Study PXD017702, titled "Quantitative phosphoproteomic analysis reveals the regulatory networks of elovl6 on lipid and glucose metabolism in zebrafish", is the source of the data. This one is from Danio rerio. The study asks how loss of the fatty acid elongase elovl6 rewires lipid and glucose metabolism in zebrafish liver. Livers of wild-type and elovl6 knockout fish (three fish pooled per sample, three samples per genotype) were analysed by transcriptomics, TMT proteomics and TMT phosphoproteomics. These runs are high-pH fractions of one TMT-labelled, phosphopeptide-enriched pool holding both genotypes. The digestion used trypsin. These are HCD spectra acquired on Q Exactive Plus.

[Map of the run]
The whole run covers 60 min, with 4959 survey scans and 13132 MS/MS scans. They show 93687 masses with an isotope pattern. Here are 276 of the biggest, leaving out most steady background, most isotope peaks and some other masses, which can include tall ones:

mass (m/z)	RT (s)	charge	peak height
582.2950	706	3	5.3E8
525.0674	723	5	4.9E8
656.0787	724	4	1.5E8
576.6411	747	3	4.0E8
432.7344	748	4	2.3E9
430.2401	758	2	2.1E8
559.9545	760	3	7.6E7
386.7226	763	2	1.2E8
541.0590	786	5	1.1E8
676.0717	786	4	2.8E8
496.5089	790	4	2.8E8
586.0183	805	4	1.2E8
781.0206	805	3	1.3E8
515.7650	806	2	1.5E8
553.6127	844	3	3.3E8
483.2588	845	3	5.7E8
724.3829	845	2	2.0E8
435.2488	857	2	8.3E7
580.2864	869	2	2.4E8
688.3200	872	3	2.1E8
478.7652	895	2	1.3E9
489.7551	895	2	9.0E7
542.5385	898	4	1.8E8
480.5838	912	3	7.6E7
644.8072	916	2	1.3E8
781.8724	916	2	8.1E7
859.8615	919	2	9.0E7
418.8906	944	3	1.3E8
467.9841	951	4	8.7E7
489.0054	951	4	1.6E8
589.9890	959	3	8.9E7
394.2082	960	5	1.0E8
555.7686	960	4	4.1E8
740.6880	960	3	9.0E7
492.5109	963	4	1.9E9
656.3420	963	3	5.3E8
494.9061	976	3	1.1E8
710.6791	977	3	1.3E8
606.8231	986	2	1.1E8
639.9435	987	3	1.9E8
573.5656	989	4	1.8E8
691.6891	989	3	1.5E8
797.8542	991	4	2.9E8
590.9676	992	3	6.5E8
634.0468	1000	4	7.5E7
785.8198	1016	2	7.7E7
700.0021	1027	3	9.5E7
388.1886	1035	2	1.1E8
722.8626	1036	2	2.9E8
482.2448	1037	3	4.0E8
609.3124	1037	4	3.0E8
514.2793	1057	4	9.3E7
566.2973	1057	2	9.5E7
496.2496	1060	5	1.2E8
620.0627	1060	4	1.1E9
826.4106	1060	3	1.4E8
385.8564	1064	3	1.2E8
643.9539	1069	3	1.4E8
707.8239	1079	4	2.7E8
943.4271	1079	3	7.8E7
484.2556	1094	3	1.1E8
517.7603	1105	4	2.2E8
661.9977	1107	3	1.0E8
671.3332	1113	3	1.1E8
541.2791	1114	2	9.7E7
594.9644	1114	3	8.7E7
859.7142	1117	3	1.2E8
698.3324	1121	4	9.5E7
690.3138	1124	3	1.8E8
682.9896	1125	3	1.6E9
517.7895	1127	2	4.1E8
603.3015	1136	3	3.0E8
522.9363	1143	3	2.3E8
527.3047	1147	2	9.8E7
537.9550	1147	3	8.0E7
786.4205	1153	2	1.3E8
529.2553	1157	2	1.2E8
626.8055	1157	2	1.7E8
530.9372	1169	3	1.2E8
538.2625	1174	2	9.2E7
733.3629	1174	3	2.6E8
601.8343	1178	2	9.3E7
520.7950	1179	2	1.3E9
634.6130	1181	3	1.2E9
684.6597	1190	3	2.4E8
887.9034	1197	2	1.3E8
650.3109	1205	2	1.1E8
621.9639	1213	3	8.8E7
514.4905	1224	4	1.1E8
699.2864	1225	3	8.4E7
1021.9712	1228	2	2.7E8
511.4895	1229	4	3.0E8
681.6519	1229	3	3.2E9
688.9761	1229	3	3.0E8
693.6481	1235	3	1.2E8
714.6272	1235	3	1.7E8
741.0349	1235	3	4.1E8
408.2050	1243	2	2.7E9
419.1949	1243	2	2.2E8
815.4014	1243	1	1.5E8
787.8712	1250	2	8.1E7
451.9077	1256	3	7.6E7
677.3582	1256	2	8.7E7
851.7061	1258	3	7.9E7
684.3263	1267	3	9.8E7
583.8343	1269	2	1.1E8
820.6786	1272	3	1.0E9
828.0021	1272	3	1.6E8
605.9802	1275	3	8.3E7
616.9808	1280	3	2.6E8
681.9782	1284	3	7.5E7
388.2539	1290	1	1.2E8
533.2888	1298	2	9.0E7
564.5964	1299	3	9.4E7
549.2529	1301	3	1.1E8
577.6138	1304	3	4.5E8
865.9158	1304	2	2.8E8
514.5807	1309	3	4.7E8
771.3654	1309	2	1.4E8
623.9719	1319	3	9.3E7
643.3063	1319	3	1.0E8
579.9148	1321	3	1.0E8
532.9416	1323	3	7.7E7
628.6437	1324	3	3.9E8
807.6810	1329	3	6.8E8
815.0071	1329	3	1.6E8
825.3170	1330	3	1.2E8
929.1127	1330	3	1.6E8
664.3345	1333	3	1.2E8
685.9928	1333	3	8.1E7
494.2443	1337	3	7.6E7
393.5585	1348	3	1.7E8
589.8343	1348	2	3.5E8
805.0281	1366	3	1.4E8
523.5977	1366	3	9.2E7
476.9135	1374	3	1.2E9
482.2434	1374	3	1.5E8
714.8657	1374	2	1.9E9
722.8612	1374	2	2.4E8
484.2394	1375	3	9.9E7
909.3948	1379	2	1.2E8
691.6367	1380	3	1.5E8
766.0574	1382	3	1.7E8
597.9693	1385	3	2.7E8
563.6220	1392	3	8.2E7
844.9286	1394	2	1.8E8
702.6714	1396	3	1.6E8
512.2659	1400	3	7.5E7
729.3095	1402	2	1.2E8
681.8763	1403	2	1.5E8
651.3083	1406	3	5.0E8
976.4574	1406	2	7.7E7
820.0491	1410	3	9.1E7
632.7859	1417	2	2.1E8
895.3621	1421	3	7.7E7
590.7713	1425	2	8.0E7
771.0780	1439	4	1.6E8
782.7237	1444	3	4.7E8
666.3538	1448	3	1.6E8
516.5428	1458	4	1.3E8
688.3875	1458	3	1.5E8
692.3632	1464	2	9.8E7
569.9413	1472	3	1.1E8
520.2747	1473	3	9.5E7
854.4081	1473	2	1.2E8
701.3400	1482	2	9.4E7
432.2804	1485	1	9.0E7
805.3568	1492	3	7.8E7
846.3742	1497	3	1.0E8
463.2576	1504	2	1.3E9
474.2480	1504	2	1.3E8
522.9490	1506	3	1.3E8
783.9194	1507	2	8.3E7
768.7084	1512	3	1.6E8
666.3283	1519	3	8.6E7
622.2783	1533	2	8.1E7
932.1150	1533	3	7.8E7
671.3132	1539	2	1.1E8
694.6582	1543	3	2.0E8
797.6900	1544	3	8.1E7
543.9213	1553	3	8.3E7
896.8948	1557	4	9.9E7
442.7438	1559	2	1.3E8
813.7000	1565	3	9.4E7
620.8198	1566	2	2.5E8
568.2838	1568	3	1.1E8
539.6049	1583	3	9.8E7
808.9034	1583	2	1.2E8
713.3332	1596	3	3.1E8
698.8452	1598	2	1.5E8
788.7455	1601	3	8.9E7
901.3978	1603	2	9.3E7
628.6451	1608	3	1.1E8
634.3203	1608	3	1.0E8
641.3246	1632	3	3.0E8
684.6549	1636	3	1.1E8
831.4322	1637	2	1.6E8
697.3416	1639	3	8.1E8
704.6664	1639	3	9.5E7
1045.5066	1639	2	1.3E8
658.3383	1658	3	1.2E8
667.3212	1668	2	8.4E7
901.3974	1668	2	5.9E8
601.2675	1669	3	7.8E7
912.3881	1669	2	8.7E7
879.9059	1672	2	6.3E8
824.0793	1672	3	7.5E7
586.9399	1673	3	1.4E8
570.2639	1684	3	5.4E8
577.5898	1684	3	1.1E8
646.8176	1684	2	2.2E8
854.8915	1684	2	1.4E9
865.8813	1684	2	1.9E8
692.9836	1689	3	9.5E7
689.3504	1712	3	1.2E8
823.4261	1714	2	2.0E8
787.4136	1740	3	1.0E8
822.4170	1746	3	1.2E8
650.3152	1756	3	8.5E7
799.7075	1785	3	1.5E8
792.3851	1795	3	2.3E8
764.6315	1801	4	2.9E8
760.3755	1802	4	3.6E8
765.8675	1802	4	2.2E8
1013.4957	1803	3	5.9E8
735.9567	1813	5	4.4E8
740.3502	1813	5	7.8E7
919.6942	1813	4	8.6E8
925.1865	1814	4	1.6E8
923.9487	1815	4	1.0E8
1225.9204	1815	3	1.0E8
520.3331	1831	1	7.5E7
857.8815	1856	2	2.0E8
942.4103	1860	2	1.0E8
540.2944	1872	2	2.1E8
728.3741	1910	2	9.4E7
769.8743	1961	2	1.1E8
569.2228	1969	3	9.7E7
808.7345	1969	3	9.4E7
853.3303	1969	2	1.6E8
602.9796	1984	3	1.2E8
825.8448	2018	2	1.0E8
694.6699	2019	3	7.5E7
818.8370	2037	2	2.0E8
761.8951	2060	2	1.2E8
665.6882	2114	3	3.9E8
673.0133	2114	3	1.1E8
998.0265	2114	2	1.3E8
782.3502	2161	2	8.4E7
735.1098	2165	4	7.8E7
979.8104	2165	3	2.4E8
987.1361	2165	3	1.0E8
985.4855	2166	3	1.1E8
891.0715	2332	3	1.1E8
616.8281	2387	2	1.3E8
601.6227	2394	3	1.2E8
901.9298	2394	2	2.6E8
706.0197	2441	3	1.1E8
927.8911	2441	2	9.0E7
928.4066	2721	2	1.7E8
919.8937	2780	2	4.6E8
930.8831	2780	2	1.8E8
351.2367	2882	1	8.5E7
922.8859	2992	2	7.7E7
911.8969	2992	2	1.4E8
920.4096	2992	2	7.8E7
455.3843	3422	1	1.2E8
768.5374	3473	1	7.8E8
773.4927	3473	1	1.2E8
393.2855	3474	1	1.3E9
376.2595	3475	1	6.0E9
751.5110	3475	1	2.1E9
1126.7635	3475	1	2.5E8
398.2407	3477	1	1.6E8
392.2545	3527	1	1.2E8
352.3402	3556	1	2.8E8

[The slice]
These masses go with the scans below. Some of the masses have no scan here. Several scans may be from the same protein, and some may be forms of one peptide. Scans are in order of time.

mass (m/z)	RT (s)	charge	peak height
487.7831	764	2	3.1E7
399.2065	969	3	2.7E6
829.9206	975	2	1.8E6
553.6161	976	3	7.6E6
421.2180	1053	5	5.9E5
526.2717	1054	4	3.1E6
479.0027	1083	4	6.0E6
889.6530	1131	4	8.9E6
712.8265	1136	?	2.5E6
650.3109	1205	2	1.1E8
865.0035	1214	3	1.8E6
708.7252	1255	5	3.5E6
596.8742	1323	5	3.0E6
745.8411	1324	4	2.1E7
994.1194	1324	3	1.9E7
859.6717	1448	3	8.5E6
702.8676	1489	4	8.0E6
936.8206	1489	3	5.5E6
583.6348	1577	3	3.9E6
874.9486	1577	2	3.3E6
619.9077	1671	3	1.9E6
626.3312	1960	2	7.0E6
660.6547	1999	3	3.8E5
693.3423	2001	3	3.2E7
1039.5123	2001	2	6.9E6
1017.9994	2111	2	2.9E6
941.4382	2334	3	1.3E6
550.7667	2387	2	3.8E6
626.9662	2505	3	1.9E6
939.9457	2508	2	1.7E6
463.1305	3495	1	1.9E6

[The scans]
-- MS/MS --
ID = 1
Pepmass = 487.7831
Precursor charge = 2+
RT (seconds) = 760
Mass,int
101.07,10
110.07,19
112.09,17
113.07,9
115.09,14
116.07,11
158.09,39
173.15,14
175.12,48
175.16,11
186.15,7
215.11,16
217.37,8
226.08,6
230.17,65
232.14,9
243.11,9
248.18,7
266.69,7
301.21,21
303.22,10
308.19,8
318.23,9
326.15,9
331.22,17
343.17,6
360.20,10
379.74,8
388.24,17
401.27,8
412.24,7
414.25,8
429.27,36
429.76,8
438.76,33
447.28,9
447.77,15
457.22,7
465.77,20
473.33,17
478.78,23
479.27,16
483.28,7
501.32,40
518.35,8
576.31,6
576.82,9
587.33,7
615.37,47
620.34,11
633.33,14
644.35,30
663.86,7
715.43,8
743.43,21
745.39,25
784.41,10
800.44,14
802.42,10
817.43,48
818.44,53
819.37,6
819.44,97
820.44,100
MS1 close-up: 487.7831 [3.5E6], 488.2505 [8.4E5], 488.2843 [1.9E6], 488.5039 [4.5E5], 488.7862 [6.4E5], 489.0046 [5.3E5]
Peptide matches:
#1 [+229.1629]-TGLNQGR	0.98
Protein: a variant or close relative of Pre-mRNA 3'-end-processing factor FIP1 (fip1l1, Q5XJD3)
Fragment annotation: {"175.12": "y1", "232.14": "y2", "360.20": "y3", "587.33": "y5", "644.35": "y6", "331.22": "b1", "388.24": "b2", "501.32": "b3", "615.37": "b4", "743.43": "b5", "800.44": "b6", "158.09": "y1-NH3", "215.11": "y2-NH3", "343.17": "y3-NH3", "457.22": "y4-NH3", "303.22": "a1", "473.33": "a3", "715.43": "a5", "478.78": "parent-H2O²⁺", "479.27": "parent-NH3²⁺", "101.07": "Q immonium", "112.09": "R-NH3 immonium", "230.17": "intact tag"}

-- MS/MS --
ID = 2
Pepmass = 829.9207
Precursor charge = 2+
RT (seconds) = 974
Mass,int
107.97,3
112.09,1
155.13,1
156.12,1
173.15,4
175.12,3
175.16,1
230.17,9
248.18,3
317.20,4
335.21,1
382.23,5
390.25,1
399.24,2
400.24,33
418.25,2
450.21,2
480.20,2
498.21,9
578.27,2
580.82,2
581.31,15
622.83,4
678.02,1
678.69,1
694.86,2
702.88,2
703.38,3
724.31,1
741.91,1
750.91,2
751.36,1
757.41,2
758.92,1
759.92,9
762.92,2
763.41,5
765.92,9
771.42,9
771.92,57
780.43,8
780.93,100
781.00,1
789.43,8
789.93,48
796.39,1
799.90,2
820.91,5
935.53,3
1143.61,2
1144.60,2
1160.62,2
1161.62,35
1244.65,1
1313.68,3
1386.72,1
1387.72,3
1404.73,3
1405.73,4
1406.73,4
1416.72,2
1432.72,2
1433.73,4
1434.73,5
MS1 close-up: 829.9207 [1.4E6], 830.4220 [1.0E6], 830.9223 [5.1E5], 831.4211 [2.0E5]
Peptide matches:
#1 [+229.1629]-ST[+79.9663]PEK[+229.1629]QSGMR	0.99
Protein: Protein phosphatase 1 regulatory subunit 1B (ppp1r1b, E7F7T1)
Fragment annotation: {"175.12": "y1", "450.21": "y4", "578.27": "y5", "935.53": "y6", "1161.62": "y8", "581.31": "y8²⁺", "317.20": "b1", "498.21": "b2", "724.31": "b4", "1143.61": "y8-H2O", "1144.60": "y8-NH3", "1244.65": "y9-H3PO4", "622.83": "y9-H3PO4²⁺", "400.24": "b2-H3PO4", "480.20": "b2-H2O", "780.93": "parent-H3PO4²⁺", "820.91": "parent-H2O²⁺", "112.09": "R-NH3 immonium", "230.17": "intact tag"}

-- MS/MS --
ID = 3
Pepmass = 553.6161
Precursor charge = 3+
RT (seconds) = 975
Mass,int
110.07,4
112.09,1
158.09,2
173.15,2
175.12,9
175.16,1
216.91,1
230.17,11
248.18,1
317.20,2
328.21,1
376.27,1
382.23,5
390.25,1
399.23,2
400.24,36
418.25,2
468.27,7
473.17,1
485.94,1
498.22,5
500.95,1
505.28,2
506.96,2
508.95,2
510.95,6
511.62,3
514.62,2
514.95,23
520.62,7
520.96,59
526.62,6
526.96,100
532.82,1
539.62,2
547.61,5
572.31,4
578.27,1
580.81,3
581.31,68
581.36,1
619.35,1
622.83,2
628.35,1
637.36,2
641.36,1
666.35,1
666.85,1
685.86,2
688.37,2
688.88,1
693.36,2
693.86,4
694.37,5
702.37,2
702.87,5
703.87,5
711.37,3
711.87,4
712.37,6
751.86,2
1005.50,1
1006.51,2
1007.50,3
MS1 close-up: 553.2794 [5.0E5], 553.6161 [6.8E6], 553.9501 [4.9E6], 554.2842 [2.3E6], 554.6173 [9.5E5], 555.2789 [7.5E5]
Same neutral mass as scan 2, in a different charge state and at about the same time. Shared peaks include that scan's b1, b2, y1, y5 and y8²⁺.
Peptide matches:
#1 [+229.1629]-ST[+79.9663]PEK[+229.1629]QSGMR	0.99
Protein: Protein phosphatase 1 regulatory subunit 1B (ppp1r1b, E7F7T1)
Fragment annotation: {"175.12": "y1", "578.27": "y5", "468.27": "y6²⁺", "581.31": "y8²⁺", "317.20": "b1", "498.22": "b2", "158.09": "y1-NH3", "572.31": "y8-H2O²⁺", "622.83": "y9-H3PO4²⁺", "400.24": "b2-H3PO4", "628.35": "b8-H3PO4²⁺", "520.96": "parent-H3PO4³⁺", "547.61": "parent-H2O³⁺", "112.09": "R-NH3 immonium", "230.17": "intact tag"}

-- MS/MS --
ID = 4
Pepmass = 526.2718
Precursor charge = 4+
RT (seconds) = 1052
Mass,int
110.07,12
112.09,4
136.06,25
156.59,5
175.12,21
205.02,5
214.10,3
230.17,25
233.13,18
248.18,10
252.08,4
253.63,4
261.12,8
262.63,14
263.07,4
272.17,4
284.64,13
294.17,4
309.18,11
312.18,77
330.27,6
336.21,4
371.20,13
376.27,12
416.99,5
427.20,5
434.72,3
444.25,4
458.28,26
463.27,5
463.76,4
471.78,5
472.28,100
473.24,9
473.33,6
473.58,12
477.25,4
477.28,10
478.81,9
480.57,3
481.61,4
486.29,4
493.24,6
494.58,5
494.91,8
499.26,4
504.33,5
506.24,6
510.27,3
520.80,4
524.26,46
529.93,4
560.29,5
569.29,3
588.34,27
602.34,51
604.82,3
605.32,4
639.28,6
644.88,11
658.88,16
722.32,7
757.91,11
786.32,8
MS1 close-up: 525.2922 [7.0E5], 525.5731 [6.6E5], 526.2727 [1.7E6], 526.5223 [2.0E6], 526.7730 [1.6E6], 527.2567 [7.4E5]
Peptide matches:
#1 RVDQSK[+229.1629]PYIM[+15.9949]DPDHR	0.99
Protein: AP-3 complex subunit beta-1 isoform X1 (ap3b1a, A0AC58ICB1)
Fragment annotation: {"175.12": "y1", "312.18": "y2", "156.59": "y2²⁺", "427.20": "y3", "524.26": "y4", "262.63": "y4²⁺", "639.28": "y5", "786.32": "y6", "371.20": "b3", "499.26": "b4", "472.28": "b6²⁺", "520.80": "b7²⁺", "602.34": "b8²⁺", "658.88": "b9²⁺", "294.17": "y2-H2O", "253.63": "y4-H2O²⁺", "722.32": "y6-CH4SO", "284.64": "b5-H2O²⁺", "463.27": "b6-H2O²⁺", "463.76": "b6-NH3²⁺", "510.27": "parent-CH4SO⁴⁺", "233.13": "PY-CO internal", "261.12": "PY internal", "263.07": "M[+15.9949]D internal", "110.07": "H immonium", "112.09": "R-NH3 immonium", "230.17": "intact tag"}

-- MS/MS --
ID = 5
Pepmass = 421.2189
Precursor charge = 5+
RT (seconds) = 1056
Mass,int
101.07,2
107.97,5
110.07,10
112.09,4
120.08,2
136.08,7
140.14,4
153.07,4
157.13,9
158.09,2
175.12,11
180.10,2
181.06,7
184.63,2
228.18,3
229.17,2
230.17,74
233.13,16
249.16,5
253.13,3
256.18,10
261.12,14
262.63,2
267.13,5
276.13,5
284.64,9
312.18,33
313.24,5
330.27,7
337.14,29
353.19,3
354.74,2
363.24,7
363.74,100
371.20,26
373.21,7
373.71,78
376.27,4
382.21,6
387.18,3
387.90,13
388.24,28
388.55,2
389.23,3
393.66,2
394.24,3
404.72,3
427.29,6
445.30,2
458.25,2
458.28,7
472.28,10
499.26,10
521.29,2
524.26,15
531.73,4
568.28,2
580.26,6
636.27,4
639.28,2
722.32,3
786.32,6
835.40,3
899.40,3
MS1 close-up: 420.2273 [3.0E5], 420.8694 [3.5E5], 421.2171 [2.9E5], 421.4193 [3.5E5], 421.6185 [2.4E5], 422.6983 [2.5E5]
Same neutral mass as scan 4, at another charge and at about the same time. The peaks in common include scan 4's b4, b6²⁺, y1, y2, y4, y4²⁺, y5 and y6.
Peptide matches:
#1 RVDQSK[+229.1629]PYIM[+15.9949]DPDHR	0.99
Protein: AP-3 complex subunit beta-1 isoform X1 (ap3b1a, A0AC58ICB1)
Fragment annotation: {"175.12": "y1", "312.18": "y2", "524.26": "y4", "262.63": "y4²⁺", "639.28": "y5", "786.32": "y6", "393.66": "y6²⁺", "899.40": "y7", "531.73": "y8²⁺", "580.26": "y9²⁺", "387.18": "y9³⁺", "256.18": "b2", "371.20": "b3", "499.26": "b4", "472.28": "b6²⁺", "158.09": "y1-NH3", "722.32": "y6-CH4SO", "835.40": "y7-CH4SO", "120.08": "b2-NH3²⁺", "353.19": "b3-H2O", "568.28": "b5-H2O", "284.64": "b5-H2O²⁺", "228.18": "a2", "636.27": "PYIM[+15.9949]D internal", "101.07": "Q immonium", "110.07": "H immonium", "112.09": "R-NH3 immonium", "136.08": "Y immonium", "230.17": "intact tag"}

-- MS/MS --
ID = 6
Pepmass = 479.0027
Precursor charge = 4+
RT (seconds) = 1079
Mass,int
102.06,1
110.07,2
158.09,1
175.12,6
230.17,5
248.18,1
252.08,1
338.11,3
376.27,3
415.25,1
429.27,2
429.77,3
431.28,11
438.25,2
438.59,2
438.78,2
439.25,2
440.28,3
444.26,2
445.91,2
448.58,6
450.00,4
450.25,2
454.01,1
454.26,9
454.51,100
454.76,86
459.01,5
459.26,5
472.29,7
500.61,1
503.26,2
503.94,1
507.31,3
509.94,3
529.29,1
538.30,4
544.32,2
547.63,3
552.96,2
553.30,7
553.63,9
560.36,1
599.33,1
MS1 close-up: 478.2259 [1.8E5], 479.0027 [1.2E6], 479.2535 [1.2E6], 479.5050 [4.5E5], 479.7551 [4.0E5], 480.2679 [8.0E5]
Peptide matches:
#1 [+229.1629]-GSES[+79.9663]REK[+229.1629]EPSLR	0.80
#2 [+229.1629]-GS[+79.9663]ESREK[+229.1629]EPSLR	0.10
Protein: Nuclear receptor coactivator 5 isoform X1 (ncoa5, A0A8M2BDI8)
Fragment annotation under the best match: {"175.12": "y1", "472.29": "y4", "544.32": "y7²⁺", "415.25": "y8³⁺", "503.26": "b3", "158.09": "y1-NH3", "454.51": "parent-H3PO4⁴⁺", "102.06": "E immonium", "230.17": "intact tag", "454.76": "parent-H3PO4⁴⁺+i"}

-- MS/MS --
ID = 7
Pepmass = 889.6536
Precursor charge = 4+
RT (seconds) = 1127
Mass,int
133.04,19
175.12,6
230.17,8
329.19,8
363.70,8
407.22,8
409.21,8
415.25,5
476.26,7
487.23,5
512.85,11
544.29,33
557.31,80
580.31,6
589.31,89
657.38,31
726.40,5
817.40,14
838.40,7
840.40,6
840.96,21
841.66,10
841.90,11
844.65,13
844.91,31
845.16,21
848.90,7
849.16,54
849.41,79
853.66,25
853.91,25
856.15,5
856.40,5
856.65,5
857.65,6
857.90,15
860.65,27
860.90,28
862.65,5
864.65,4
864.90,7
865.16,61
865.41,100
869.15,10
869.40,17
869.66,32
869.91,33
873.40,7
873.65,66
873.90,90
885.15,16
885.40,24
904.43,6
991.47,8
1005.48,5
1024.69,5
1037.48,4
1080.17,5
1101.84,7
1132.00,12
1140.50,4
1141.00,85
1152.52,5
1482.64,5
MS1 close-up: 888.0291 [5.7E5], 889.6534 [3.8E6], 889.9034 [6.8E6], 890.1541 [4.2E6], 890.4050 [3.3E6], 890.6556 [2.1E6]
Peptide matches:
#1 [+229.1629]-GGAELC[+57.0215]SSC[+57.0215]TTESQEQRST[+79.9663]PEK[+229.1629]QSGM[+15.9949]R	0.60
#2 [+229.1629]-GGAELC[+57.0215]SSC[+57.0215]TTESQEQRS[+79.9663]TPEK[+229.1629]QSGM[+15.9949]R	0.20
#3 [+229.1629]-GGAELC[+57.0215]SSC[+57.0215]TTES[+79.9663]QEQRSTPEK[+229.1629]QSGM[+15.9949]R	0.10
Protein: Protein phosphatase 1 regulatory subunit 1B (ppp1r1b, E7F7T1)
Fragment annotation under the best match: {"175.12": "y1", "476.26": "y6²⁺", "589.31": "y8²⁺", "865.41": "y12²⁺", "1037.48": "y15²⁺", "1152.52": "y17²⁺", "415.25": "b3", "544.29": "b4", "657.38": "b5", "817.40": "b6", "904.43": "b7", "991.47": "b8", "1482.64": "b12", "557.31": "y8-CH4SO²⁺", "580.31": "y8-H2O²⁺", "856.40": "y12-H2O²⁺", "1005.48": "y15-CH4SO²⁺", "1141.00": "b19-H3PO4²⁺", "865.16": "parent-H3PO4⁴⁺", "873.65": "parent-CH4SO⁴⁺", "885.15": "parent-H2O⁴⁺", "885.40": "parent-NH3⁴⁺", "133.04": "C(cam) immonium", "230.17": "intact tag", "873.90": "parent-CH4SO⁴⁺+i"}

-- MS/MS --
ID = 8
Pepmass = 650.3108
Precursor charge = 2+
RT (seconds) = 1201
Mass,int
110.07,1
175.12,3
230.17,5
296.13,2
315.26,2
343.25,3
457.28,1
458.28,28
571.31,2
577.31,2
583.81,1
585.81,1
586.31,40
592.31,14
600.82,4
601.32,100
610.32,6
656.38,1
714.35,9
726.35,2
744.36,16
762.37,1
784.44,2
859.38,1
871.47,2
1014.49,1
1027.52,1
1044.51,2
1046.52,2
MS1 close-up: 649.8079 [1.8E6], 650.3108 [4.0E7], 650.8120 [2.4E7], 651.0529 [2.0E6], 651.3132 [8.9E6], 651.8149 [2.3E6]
Peptide matches:
#1 [+229.1629]-LDPTQSS[+79.9663]SR	0.50
#2 [+229.1629]-LDPTQSSS[+79.9663]R	0.45
Protein: Spectrin alpha chain, non-erythrocytic 1 (sptan1, A0A8M9PQF2)
Fragment annotation under the best match: {"175.12": "y1", "343.25": "b1", "458.28": "b2", "656.38": "b4", "784.44": "b5", "871.47": "b6", "744.36": "y7-H3PO4", "859.38": "y8-H3PO4", "1027.52": "b8-H3PO4", "315.26": "a1", "601.32": "parent-H3PO4²⁺", "230.17": "intact tag"}

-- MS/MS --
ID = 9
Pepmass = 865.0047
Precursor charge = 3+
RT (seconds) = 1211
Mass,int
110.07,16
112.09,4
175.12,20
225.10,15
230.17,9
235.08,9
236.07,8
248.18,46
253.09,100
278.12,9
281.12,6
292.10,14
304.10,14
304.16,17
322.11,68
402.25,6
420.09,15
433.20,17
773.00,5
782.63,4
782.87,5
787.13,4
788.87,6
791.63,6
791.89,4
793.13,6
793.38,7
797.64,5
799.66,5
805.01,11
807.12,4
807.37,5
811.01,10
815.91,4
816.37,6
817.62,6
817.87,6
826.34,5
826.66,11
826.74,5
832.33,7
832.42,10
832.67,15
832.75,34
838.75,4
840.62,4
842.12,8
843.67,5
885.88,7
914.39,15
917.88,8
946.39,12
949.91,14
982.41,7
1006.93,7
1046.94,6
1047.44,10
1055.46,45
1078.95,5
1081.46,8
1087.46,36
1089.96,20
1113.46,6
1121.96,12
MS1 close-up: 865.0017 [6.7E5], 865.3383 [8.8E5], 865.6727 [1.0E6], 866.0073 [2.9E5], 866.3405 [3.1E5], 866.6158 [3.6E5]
Peptide matches:
#1 [+229.1629]-DHSPNAGPY[+79.9663]NSMAM[+15.9949]C[+57.0215]SDEER	0.20
#2 [+229.1629]-DHS[+79.9663]PNAGPYNSMAM[+15.9949]C[+57.0215]SDEER	0.20
#3 [+229.1629]-DHS[+79.9663]PNAGPYNSM[+15.9949]AMC[+57.0215]SDEER	0.10
Protein: Pre-mRNA 3'-end-processing factor FIP1 (fip1l1, Q5XJD3), if the peptide is right
Fragment annotation under the best match: {"175.12": "y1", "304.16": "y2", "433.20": "y3", "826.34": "b13²⁺", "832.33": "parent-H3PO4³⁺", "110.07": "H immonium", "112.09": "R-NH3 immonium", "230.17": "intact tag", "832.67": "parent-H3PO4³⁺+i"}

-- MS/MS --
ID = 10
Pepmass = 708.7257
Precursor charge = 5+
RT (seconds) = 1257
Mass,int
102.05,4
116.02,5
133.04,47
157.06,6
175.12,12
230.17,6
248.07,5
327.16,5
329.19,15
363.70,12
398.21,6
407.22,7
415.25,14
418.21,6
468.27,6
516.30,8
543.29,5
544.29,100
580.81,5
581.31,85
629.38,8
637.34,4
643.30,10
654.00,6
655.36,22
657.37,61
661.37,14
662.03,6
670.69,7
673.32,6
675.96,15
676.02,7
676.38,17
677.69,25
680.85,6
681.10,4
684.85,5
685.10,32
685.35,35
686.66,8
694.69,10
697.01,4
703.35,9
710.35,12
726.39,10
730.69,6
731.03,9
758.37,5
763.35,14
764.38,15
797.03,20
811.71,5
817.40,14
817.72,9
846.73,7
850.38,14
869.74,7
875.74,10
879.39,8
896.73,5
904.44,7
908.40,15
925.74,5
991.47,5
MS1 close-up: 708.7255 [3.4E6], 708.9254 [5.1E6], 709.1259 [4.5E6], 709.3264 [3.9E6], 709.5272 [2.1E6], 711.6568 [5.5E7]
Peptide matches:
#1 [+229.1629]-GGAELC[+57.0215]SSC[+57.0215]TTESQEQRST[+79.9663]PEK[+229.1629]QSGMR	0.35
#2 [+229.1629]-GGAELC[+57.0215]SSC[+57.0215]TTES[+79.9663]QEQRSTPEK[+229.1629]QSGMR	0.15
#3 [+229.1629]-GGAELC[+57.0215]SSC[+57.0215]TTESQEQRS[+79.9663]TPEK[+229.1629]QSGMR	0.15
#4 [+229.1629]-GGAELC[+57.0215]SSC[+57.0215]T[+79.9663]TESQEQRSTPEK[+229.1629]QSGMR	0.10
Protein: Protein phosphatase 1 regulatory subunit 1B (ppp1r1b, E7F7T1), if the peptide is right
Fragment annotation under the best match: {"175.12": "y1", "468.27": "y6²⁺", "581.31": "y8²⁺", "686.66": "y15³⁺", "763.35": "y17³⁺", "797.03": "y18³⁺", "850.38": "y19³⁺", "879.39": "y20³⁺", "908.40": "y21³⁺", "415.25": "b3", "544.29": "b4", "657.37": "b5", "817.40": "b6", "904.44": "b7", "991.47": "b8", "516.30": "a4", "629.38": "a5", "248.07": "C[+57.0215]S internal", "102.05": "E immonium", "133.04": "C(cam) immonium", "230.17": "intact tag"}

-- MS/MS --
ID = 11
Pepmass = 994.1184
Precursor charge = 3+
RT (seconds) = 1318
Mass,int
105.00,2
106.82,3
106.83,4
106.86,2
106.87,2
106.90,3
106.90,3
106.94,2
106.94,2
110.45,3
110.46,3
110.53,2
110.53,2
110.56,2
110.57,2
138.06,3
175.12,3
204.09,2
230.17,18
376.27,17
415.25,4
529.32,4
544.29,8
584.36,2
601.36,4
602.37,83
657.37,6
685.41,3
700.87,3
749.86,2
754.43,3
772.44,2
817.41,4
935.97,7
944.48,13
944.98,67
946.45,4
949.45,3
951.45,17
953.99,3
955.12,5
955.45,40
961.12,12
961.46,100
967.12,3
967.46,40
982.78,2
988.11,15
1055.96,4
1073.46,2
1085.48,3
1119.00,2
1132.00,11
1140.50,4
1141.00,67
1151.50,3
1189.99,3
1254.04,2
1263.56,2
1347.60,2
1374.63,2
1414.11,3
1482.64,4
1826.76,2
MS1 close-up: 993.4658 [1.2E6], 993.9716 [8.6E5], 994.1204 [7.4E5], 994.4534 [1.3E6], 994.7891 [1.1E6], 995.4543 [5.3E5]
Peptide matches:
#1 [+229.1629]-GGAELC[+57.0215]SSC[+57.0215]TTESQEQRST[+79.9663]PEK[+229.1629]	0.90
#2 [+229.1629]-GGAELC[+57.0215]SSC[+57.0215]TTESQEQRS[+79.9663]TPEK[+229.1629]	0.10
Protein: Protein phosphatase 1 regulatory subunit 1B (ppp1r1b, E7F7T1)
Fragment annotation under the best match: {"376.27": "y1", "602.37": "y3", "749.86": "y10²⁺", "415.25": "b3", "544.29": "b4", "657.37": "b5", "817.41": "b6", "1151.50": "b9", "1482.64": "b12", "1826.76": "b15", "1055.96": "b17²⁺", "1189.99": "b19²⁺", "584.36": "y3-H2O", "685.41": "y4-H3PO4", "772.44": "y5-H3PO4", "700.87": "y10-H3PO4²⁺", "946.45": "y14-H3PO4²⁺", "1073.46": "y16-H2O²⁺", "1141.00": "b19-H3PO4²⁺", "1254.04": "b21-H3PO4²⁺", "961.46": "parent-H3PO4³⁺", "988.11": "parent-H2O³⁺", "230.17": "intact tag"}

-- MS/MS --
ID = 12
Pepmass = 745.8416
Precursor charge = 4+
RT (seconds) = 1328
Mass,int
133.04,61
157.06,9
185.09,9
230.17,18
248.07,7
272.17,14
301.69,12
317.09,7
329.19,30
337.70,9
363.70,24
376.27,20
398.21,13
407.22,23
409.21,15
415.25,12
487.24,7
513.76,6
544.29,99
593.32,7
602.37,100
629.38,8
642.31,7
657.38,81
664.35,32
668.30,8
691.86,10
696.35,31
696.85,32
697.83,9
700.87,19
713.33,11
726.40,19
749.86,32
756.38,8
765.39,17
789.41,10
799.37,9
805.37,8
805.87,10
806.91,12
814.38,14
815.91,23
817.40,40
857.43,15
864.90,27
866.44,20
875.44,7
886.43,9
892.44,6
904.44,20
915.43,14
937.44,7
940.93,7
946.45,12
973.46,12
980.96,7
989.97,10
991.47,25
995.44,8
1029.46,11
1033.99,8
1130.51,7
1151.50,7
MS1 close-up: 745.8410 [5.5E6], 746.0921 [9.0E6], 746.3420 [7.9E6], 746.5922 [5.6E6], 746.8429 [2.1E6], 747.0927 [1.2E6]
The same neutral mass as scan 11, in a different charge state and at about the same time. The peaks in common include scan 11's b3, b4, b5, b6, b9, y1, y3 and y10²⁺.
Peptide matches:
#1 [+229.1629]-GGAELC[+57.0215]SSC[+57.0215]TTESQEQRST[+79.9663]PEK[+229.1629]	0.65
#2 [+229.1629]-GGAELC[+57.0215]SSC[+57.0215]TTESQEQRS[+79.9663]TPEK[+229.1629]	0.35
Protein: Protein phosphatase 1 regulatory subunit 1B (ppp1r1b, E7F7T1)
Fragment annotation under the best match: {"376.27": "y1", "602.37": "y3", "301.69": "y3²⁺", "513.76": "y6²⁺", "642.31": "y8²⁺", "749.86": "y10²⁺", "814.38": "y11²⁺", "864.90": "y12²⁺", "915.43": "y13²⁺", "995.44": "y14²⁺", "415.25": "b3", "544.29": "b4", "657.38": "b5", "817.40": "b6", "904.44": "b7", "991.47": "b8", "1151.50": "b9", "593.32": "y8-H3PO4²⁺", "697.83": "y9-NH3²⁺", "700.87": "y10-H3PO4²⁺", "805.37": "y11-H2O²⁺", "815.91": "y12-H3PO4²⁺", "866.44": "y13-H3PO4²⁺", "946.45": "y14-H3PO4²⁺", "989.97": "y15-H3PO4²⁺", "886.43": "b7-H2O", "973.46": "b8-H2O", "629.38": "a5", "789.41": "a6", "248.07": "C[+57.0215]S internal", "133.04": "C(cam) immonium", "230.17": "intact tag", "805.87": "y11-H2O²⁺+i"}

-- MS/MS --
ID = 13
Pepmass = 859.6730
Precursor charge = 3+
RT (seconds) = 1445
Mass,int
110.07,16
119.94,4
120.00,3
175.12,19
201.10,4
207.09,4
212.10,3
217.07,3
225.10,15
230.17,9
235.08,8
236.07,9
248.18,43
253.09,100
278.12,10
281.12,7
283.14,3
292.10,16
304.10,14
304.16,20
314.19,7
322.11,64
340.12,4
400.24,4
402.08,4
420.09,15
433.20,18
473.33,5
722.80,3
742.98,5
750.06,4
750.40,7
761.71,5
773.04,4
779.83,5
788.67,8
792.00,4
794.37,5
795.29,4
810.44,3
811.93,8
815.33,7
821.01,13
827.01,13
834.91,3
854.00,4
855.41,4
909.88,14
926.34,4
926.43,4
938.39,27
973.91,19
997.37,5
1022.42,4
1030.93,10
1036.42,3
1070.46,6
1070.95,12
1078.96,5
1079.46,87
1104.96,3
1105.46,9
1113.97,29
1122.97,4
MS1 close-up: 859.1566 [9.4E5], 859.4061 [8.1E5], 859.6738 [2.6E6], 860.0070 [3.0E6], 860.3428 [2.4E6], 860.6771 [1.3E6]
Peptide matches:
#1 [+229.1629]-DHS[+79.9663]PNAGPYNSMAMC[+57.0215]SDEER	0.45
#2 [+229.1629]-DHSPNAGPY[+79.9663]NSMAMC[+57.0215]SDEER	0.25
#3 [+229.1629]-DHSPNAGPYNS[+79.9663]MAMC[+57.0215]SDEER	0.20
Protein: Pre-mRNA 3'-end-processing factor FIP1 (fip1l1, Q5XJD3)
Fragment annotation under the best match: {"175.12": "y1", "304.16": "y2", "433.20": "y3", "795.29": "y6", "997.37": "y8", "827.01": "parent-H3PO4³⁺", "854.00": "parent-NH3³⁺", "110.07": "H immonium", "230.17": "intact tag"}

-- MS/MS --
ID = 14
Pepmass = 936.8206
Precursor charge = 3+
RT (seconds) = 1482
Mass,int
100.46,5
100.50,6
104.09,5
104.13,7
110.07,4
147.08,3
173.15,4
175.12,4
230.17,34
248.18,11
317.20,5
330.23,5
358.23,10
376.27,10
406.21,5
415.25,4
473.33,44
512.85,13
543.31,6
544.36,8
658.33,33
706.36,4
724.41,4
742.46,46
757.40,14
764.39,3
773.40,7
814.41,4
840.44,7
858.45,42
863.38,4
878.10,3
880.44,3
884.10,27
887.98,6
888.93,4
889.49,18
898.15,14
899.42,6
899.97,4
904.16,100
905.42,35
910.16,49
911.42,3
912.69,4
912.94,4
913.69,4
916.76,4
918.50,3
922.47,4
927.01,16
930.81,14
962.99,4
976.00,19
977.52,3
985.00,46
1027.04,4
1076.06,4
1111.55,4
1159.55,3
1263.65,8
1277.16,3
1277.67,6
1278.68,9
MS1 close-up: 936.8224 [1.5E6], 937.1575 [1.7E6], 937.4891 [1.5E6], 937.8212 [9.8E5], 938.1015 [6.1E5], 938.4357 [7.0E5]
Peptide matches:
#1 [+229.1629]-QGQDVTPPPNPGPQRTS[+79.9663]PTAPK[+229.1629]	0.95
Protein: Microtubule-associated protein RP/EB family member 3 (mapre3b, Q6GMJ3)
Fragment annotation: {"376.27": "y1", "473.33": "y2", "544.36": "y3", "742.46": "y5", "773.40": "y12²⁺", "976.00": "y16²⁺", "1076.06": "y18²⁺", "358.23": "b1", "415.25": "b2", "543.31": "b3", "658.33": "b4", "757.40": "b5", "858.45": "b6", "1263.65": "b10", "899.97": "b15²⁺", "724.41": "y12-H3PO4²⁺", "764.39": "y12-H2O²⁺", "927.01": "y16-H3PO4²⁺", "840.44": "b6-H2O", "985.00": "b17-H3PO4²⁺", "1159.55": "b20-H2O²⁺", "330.23": "a1", "904.16": "parent-H3PO4³⁺", "930.81": "parent-H2O³⁺", "406.21": "PPPN internal", "230.17": "intact tag"}

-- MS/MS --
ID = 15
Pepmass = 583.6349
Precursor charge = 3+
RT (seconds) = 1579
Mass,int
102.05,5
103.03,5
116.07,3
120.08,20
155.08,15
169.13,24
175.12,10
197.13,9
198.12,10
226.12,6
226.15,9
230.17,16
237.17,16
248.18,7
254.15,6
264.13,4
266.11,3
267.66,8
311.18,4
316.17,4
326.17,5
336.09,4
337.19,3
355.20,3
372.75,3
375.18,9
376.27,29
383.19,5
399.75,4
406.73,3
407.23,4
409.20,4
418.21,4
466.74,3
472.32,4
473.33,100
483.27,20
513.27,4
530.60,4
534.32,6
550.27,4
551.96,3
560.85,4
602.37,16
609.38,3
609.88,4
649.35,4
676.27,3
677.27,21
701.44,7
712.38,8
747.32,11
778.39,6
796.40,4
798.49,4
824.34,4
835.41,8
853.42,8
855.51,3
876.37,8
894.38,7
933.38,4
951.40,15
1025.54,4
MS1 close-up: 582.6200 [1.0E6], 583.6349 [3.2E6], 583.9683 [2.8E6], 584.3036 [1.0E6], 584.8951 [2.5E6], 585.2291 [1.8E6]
Peptide matches:
#1 [+229.1629]-PSS[+79.9663]PSEGPVEPK[+229.1629]	0.85
#2 [+229.1629]-PS[+79.9663]SPSEGPVEPK[+229.1629]	0.15
Protein: Protein phosphatase 1 regulatory subunit 1B (ppp1r1b, E7F7T1)
Fragment annotation under the best match: {"376.27": "y1", "473.33": "y2", "237.17": "y2²⁺", "602.37": "y3", "701.44": "y4", "798.49": "y5", "399.75": "y5²⁺", "855.51": "y6", "894.38": "b6", "951.40": "b7", "483.27": "b3-H3PO4", "747.32": "b5-H2O", "796.40": "b6-H3PO4", "876.37": "b6-H2O", "853.42": "b7-H3PO4", "933.38": "b7-H2O", "155.08": "GP internal", "169.13": "PV-CO internal", "197.13": "PV internal", "254.15": "GPV internal", "326.17": "PVE internal", "383.19": "EGPV internal", "102.05": "E immonium", "230.17": "intact tag"}

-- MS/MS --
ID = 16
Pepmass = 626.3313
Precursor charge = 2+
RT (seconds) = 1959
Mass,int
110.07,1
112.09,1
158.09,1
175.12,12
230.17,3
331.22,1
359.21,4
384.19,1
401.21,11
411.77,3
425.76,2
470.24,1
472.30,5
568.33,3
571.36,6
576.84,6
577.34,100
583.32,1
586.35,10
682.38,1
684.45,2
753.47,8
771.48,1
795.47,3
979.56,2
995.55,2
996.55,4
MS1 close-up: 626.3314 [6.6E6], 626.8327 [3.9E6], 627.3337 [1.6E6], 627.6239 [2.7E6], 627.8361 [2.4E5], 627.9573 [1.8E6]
Peptide matches:
#1 [+229.1629]-ELVLS[+79.9663]PER	0.99
Protein: Myosin phosphatase Rho-interacting protein isoform X1 (mprip, A0AC58GWG1)
Fragment annotation: {"175.12": "y1", "401.21": "y3", "359.21": "b1", "472.30": "b2", "571.36": "b3", "684.45": "b4", "158.09": "y1-NH3", "384.19": "y3-NH3", "470.24": "y4-H3PO4", "583.32": "y5-H3PO4", "682.38": "y6-H3PO4", "795.47": "y7-H3PO4", "753.47": "b5-H3PO4", "979.56": "b7-H3PO4", "331.22": "a1", "577.34": "parent-H3PO4²⁺", "112.09": "R-NH3 immonium", "230.17": "intact tag"}

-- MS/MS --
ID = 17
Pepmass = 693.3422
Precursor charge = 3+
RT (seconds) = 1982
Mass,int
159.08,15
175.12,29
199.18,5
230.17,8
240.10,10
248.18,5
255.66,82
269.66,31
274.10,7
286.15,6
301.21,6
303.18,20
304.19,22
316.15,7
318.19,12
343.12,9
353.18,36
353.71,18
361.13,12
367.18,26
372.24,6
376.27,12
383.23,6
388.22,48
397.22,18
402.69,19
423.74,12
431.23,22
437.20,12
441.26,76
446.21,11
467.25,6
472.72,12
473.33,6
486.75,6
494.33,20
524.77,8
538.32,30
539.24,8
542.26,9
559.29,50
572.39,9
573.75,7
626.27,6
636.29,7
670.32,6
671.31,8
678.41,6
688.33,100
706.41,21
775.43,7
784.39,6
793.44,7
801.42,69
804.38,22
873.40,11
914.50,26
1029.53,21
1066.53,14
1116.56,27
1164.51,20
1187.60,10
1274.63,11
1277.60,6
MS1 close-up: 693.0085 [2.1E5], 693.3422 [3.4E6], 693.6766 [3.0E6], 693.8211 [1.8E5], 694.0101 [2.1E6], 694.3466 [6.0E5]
Peptide matches:
#1 [+229.1629]-AAS[+79.9663]PPASASDLIEQQQR	0.99
Protein: Striatin-interacting protein 1 homolog (strip1, Q803T2)
Fragment annotation: {"175.12": "y1", "303.18": "y2", "431.23": "y3", "559.29": "y4", "688.33": "y5", "801.42": "y6", "914.50": "y7", "1029.53": "y8", "1116.56": "y9", "1187.60": "y10", "1274.63": "y11", "301.21": "b1", "372.24": "b2", "539.24": "b3", "636.29": "b4", "804.38": "b6", "1164.51": "b10", "1277.60": "b11", "286.15": "y2-NH3", "542.26": "y4-NH3", "670.32": "y5-H2O", "671.31": "y5-NH3", "784.39": "y6-NH3", "441.26": "b3-H3PO4", "538.32": "b4-H3PO4", "706.41": "b6-H3PO4", "793.44": "b7-H3PO4", "873.40": "b7-H2O", "1066.53": "b10-H3PO4", "159.08": "AS internal", "274.10": "ASD internal", "316.15": "SDL internal", "353.18": "PPAS internal", "361.13": "SASD internal", "230.17": "intact tag"}

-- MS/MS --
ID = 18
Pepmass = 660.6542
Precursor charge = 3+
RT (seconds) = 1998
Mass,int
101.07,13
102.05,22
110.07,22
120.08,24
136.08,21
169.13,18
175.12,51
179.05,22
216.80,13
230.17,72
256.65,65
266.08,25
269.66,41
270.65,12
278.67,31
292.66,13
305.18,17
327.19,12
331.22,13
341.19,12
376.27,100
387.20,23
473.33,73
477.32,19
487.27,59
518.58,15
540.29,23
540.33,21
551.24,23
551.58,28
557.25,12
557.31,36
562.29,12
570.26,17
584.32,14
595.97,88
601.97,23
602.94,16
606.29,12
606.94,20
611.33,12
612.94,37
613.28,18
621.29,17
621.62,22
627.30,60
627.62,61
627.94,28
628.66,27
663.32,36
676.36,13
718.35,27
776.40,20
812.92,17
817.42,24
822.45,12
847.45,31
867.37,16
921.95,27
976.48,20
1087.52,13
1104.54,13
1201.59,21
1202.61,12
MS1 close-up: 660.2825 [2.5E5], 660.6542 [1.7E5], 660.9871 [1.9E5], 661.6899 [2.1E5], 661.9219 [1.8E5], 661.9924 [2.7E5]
Peptide matches:
#1 [+229.1629]-STS[+79.9663]PPPQEALSC[+57.0215]LQR	0.75
#2 [+229.1629]-ST[+79.9663]SPPPQEALSC[+57.0215]LQR	0.15
#3 [+229.1629]-S[+79.9663]TSPPPQEALSC[+57.0215]LQR	0.10
Protein: Transcriptional protein SWT1 isoform X1 (swt1, A0AC58I5W5)
Fragment annotation under the best match: {"175.12": "y1", "663.32": "y5", "776.40": "y6", "847.45": "y7", "976.48": "y8", "1104.54": "y9", "1201.59": "y10", "1087.52": "y9-NH3", "487.27": "b3-H3PO4", "584.32": "b4-H3PO4", "557.25": "a3", "101.07": "Q immonium", "102.05": "E immonium", "230.17": "intact tag"}

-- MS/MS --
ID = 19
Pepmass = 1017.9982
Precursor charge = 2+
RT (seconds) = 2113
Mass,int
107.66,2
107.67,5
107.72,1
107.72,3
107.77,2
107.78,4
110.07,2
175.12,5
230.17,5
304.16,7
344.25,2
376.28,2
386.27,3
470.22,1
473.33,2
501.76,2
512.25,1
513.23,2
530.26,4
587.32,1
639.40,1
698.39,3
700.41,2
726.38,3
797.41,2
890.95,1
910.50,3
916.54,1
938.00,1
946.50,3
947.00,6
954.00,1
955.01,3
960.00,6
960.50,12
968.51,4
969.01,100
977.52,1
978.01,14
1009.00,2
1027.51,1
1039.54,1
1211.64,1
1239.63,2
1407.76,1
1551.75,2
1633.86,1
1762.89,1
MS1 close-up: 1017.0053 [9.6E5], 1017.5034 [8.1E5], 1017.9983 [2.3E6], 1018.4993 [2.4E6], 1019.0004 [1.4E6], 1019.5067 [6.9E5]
Peptide matches:
#1 [+229.1629]-RWGS[+79.9663]AEELAPVPEER	0.99
Protein: Ankyrin repeat domain-containing protein SOWAHA isoform X3 (LOC100331692, A0AB32TI84)
Fragment annotation: {"175.12": "y1", "304.16": "y2", "530.26": "y4", "726.38": "y6", "797.41": "y7", "910.50": "y8", "1039.54": "y9", "1239.63": "y11", "386.27": "b1", "512.25": "y4-H2O", "513.23": "y4-NH3", "1551.75": "y14-H3PO4", "698.39": "b4-H3PO4", "1027.51": "b7-H3PO4", "1211.64": "b9-H3PO4", "1407.76": "b11-H3PO4", "1633.86": "b13-H3PO4", "1762.89": "b14-H3PO4", "969.01": "parent-H3PO4²⁺", "1009.00": "parent-H2O²⁺", "230.17": "intact tag"}

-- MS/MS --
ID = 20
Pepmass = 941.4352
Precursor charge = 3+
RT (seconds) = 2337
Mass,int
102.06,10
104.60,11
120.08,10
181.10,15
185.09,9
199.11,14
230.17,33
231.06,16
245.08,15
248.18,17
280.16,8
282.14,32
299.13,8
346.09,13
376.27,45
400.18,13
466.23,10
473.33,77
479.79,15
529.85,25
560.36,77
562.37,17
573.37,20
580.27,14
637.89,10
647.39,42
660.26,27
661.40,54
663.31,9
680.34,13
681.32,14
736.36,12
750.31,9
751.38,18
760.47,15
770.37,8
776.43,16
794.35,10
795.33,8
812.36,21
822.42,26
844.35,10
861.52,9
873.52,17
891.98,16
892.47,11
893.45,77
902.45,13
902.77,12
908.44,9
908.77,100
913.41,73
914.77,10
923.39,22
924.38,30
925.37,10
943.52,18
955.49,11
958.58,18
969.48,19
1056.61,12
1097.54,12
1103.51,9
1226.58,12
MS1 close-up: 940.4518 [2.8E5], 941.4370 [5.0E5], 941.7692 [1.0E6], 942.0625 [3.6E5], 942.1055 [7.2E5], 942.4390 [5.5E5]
Peptide matches:
#1 [+229.1629]-IEGDSIVIS[+79.9663]DS[+79.9663]DDEPTVTSPK[+229.1629]	0.90
Protein: Bromodomain adjacent to zinc finger domain protein 1A (baz1a, A0AB13A7N8)
Fragment annotation: {"376.27": "y1", "473.33": "y2", "560.36": "y3", "661.40": "y4", "760.47": "y5", "861.52": "y6", "958.58": "y7", "479.79": "y7²⁺", "943.52": "b7", "1056.61": "b8", "908.77": "parent-H3PO4³⁺", "102.06": "E immonium", "230.17": "intact tag"}

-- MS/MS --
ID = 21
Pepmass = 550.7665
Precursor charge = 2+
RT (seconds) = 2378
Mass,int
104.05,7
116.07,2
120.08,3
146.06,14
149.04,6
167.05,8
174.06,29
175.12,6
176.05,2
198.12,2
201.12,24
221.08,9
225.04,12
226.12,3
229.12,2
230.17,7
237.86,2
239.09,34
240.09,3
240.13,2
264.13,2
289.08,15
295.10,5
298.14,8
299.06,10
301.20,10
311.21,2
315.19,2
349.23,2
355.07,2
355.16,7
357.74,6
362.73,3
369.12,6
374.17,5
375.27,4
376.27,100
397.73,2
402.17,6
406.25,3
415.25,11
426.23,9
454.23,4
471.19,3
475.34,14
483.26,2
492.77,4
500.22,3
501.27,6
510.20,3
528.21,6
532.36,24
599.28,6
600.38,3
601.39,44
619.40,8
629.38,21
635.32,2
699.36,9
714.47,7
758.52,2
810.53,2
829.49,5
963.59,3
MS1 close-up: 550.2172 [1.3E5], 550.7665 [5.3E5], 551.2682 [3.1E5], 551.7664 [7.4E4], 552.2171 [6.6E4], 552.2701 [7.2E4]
Peptide matches:
#1 [+42.0106]-MDIS[+79.9663]GVK[+229.1629]	0.99
Protein: Spectrin alpha chain, non-erythrocytic 1 (sptan1, A0A8M9PQF2)
Fragment annotation: {"376.27": "y1", "475.34": "y2", "532.36": "y3", "699.36": "y4", "174.06": "b1", "289.08": "b2", "402.17": "b3", "601.39": "y4-H3PO4", "301.20": "y4-H3PO4²⁺", "714.47": "y5-H3PO4", "357.74": "y5-H3PO4²⁺", "829.49": "y6-H3PO4", "415.25": "y6-H3PO4²⁺", "471.19": "b4-H3PO4", "528.21": "b5-H3PO4", "146.06": "a1", "374.17": "a3", "201.12": "DI-CO internal", "229.12": "DI internal", "104.05": "M immonium", "230.17": "intact tag"}

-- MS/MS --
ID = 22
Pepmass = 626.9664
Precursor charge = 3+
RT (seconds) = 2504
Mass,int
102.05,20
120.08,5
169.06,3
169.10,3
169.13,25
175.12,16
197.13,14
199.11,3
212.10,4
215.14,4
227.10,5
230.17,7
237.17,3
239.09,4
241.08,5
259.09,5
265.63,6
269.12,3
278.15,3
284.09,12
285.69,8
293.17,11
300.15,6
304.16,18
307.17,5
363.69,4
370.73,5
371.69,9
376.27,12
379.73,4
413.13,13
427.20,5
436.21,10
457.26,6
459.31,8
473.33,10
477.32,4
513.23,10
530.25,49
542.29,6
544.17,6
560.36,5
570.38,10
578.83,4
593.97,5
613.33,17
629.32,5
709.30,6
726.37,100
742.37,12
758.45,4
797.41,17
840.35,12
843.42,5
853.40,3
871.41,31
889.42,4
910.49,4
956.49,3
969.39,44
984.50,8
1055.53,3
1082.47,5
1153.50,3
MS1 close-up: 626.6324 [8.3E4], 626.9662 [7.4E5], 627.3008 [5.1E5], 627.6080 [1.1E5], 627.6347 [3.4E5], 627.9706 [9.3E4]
Compared with scan 19, this peptide measures about 156.10 Da lighter. The peaks in common include scan 19's y1, y2, y4, y6, y7 and y8.
Peptide matches:
#1 [+229.1629]-WGS[+79.9663]AEELAPVPEER	0.99
Protein: Ankyrin repeat domain-containing protein SOWAHA isoform X3 (LOC100331692, A0AB32TI84)
Fragment annotation: {"175.12": "y1", "304.16": "y2", "530.25": "y4", "265.63": "y4²⁺", "629.32": "y5", "726.37": "y6", "363.69": "y6²⁺", "797.41": "y7", "910.49": "y8", "840.35": "b5", "969.39": "b6", "1082.47": "b7", "1153.50": "b8", "513.23": "y4-NH3", "542.29": "b3-H3PO4", "613.33": "b4-H3PO4", "742.37": "b5-H3PO4", "871.41": "b6-H3PO4", "984.50": "b7-H3PO4", "1055.53": "b8-H3PO4", "169.10": "AP internal", "169.13": "PV-CO internal", "197.13": "PV internal", "199.11": "PE-CO internal", "227.10": "PE internal", "241.08": "EE-H2O internal", "259.09": "EE internal", "102.05": "E immonium", "230.17": "intact tag"}

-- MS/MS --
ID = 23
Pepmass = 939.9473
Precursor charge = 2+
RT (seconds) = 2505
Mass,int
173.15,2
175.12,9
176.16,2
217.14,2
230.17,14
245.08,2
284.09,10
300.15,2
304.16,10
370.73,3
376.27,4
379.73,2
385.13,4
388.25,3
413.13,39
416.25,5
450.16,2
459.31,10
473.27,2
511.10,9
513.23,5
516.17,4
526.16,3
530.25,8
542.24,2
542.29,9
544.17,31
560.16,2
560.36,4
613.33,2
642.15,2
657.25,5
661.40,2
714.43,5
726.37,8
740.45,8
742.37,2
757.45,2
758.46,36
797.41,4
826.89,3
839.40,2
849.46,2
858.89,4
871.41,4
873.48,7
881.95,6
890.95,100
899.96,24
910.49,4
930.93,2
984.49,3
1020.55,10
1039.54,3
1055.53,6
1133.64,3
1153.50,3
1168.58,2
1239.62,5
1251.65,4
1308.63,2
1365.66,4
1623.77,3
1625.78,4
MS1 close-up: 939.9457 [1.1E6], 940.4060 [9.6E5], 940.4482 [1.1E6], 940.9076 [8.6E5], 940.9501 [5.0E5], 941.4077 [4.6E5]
The same neutral mass as scan 22, in a different charge state and at about the same time. Shared peaks include that scan's b8, y1, y2, y4, y6, y7 and y8.
Peptide matches:
#1 [+229.1629]-WGS[+79.9663]AEELAPVPEER	0.99
Protein: Ankyrin repeat domain-containing protein SOWAHA isoform X3 (LOC100331692, A0AB32TI84)
Fragment annotation: {"175.12": "y1", "304.16": "y2", "530.25": "y4", "726.37": "y6", "797.41": "y7", "910.49": "y8", "1039.54": "y9", "1168.58": "y10", "1239.62": "y11", "416.25": "b1", "473.27": "b2", "1153.50": "b8", "513.23": "y4-NH3", "1308.63": "y12-H3PO4", "1365.66": "y13-H3PO4", "542.29": "b3-H3PO4", "613.33": "b4-H3PO4", "742.37": "b5-H3PO4", "871.41": "b6-H3PO4", "984.49": "b7-H3PO4", "1055.53": "b8-H3PO4", "1251.65": "b10-H3PO4", "388.25": "a1", "890.95": "parent-H3PO4²⁺", "930.93": "parent-H2O²⁺", "230.17": "intact tag"}

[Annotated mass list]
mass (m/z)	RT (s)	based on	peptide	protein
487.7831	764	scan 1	[+229.1629]-TGLNQGR	a variant or close relative of fip1l1
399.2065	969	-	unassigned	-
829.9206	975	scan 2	[+229.1629]-ST[+79.9663]PEK[+229.1629]QSGMR	ppp1r1b
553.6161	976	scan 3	[+229.1629]-ST[+79.9663]PEK[+229.1629]QSGMR	ppp1r1b
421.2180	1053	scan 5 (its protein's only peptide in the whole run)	RVDQSK[+229.1629]PYIM[+15.9949]DPDHR	ap3b1a (rests on one peptide)
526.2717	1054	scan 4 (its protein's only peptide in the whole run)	RVDQSK[+229.1629]PYIM[+15.9949]DPDHR	ap3b1a (rests on one peptide)
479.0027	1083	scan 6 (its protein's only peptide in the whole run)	[+229.1629]-GSES[+79.9663]REK[+229.1629]EPSLR (site uncertain)	ncoa5 (rests on one peptide)
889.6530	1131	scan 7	[+229.1629]-GGAELC[+57.0215]SSC[+57.0215]TTESQEQRST[+79.9663]PEK[+229.1629]QSGM[+15.9949]R (site uncertain)	ppp1r1b
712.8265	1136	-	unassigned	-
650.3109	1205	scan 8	[+229.1629]-LDPTQSS[+79.9663]SR (site uncertain)	sptan1
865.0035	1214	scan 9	[+229.1629]-DHSPNAGPY[+79.9663]NSMAM[+15.9949]C[+57.0215]SDEER (only a guess)	fip1l1, if the peptide is right
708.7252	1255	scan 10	[+229.1629]-GGAELC[+57.0215]SSC[+57.0215]TTESQEQRST[+79.9663]PEK[+229.1629]QSGMR (only a guess)	ppp1r1b, if the peptide is right
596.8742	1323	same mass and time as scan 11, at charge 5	[+229.1629]-GGAELC[+57.0215]SSC[+57.0215]TTESQEQRST[+79.9663]PEK[+229.1629] (site uncertain)	ppp1r1b
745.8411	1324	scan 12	[+229.1629]-GGAELC[+57.0215]SSC[+57.0215]TTESQEQRST[+79.9663]PEK[+229.1629] (site uncertain)	ppp1r1b
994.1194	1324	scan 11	[+229.1629]-GGAELC[+57.0215]SSC[+57.0215]TTESQEQRST[+79.9663]PEK[+229.1629] (site uncertain)	ppp1r1b
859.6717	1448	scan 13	[+229.1629]-DHS[+79.9663]PNAGPYNSMAMC[+57.0215]SDEER (site uncertain)	fip1l1
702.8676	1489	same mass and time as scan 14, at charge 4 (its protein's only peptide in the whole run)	[+229.1629]-QGQDVTPPPNPGPQRTS[+79.9663]PTAPK[+229.1629]	mapre3b (rests on one peptide)
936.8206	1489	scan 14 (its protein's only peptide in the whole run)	[+229.1629]-QGQDVTPPPNPGPQRTS[+79.9663]PTAPK[+229.1629]	mapre3b (rests on one peptide)
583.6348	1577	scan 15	[+229.1629]-PSS[+79.9663]PSEGPVEPK[+229.1629] (site uncertain)	ppp1r1b
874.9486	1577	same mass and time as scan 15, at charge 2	[+229.1629]-PSS[+79.9663]PSEGPVEPK[+229.1629] (site uncertain)	ppp1r1b
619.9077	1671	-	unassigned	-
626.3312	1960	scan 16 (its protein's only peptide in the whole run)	[+229.1629]-ELVLS[+79.9663]PER	mprip (rests on one peptide)
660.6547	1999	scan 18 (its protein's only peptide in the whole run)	[+229.1629]-STS[+79.9663]PPPQEALSC[+57.0215]LQR (site uncertain)	swt1 (rests on one peptide)
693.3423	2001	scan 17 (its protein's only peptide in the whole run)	[+229.1629]-AAS[+79.9663]PPASASDLIEQQQR	strip1 (rests on one peptide)
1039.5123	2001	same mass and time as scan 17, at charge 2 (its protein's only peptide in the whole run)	[+229.1629]-AAS[+79.9663]PPASASDLIEQQQR	strip1 (rests on one peptide)
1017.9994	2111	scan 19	[+229.1629]-RWGS[+79.9663]AEELAPVPEER	Ankyrin repeat domain-containing protein SOWAHA isoform X3 (A0AB32TI84)
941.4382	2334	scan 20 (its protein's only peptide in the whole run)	[+229.1629]-IEGDSIVIS[+79.9663]DS[+79.9663]DDEPTVTSPK[+229.1629]	baz1a (rests on one peptide)
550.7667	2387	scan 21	[+42.0106]-MDIS[+79.9663]GVK[+229.1629]	sptan1
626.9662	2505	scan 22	[+229.1629]-WGS[+79.9663]AEELAPVPEER	Ankyrin repeat domain-containing protein SOWAHA isoform X3 (A0AB32TI84)
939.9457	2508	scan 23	[+229.1629]-WGS[+79.9663]AEELAPVPEER	Ankyrin repeat domain-containing protein SOWAHA isoform X3 (A0AB32TI84)
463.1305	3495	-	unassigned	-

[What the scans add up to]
- Scans 1 and 13: 2 peptides of Pre-mRNA 3'-end-processing factor FIP1 (fip1l1, Q5XJD3) or of its close relatives. Scan 9 may belong here too.
- Scans 2, 3, 7, 11, 12 and 15: 4 peptides of Protein phosphatase 1 regulatory subunit 1B (ppp1r1b, E7F7T1). These scans cover residues 3-14 and 121-147 of its 189 residues. Scan 10 may belong here too.
- Scans 8 and 21: 2 peptides of Spectrin alpha chain, non-erythrocytic 1 (sptan1, A0A8M9PQF2). These scans cover residues 1-7 and 1024-1032 of its 2501 residues.
- Scans 19, 22 and 23: 2 peptides of Ankyrin repeat domain-containing protein SOWAHA isoform X3 (LOC100331692, A0AB32TI84). These scans cover residues 344-358 of its 376 residues.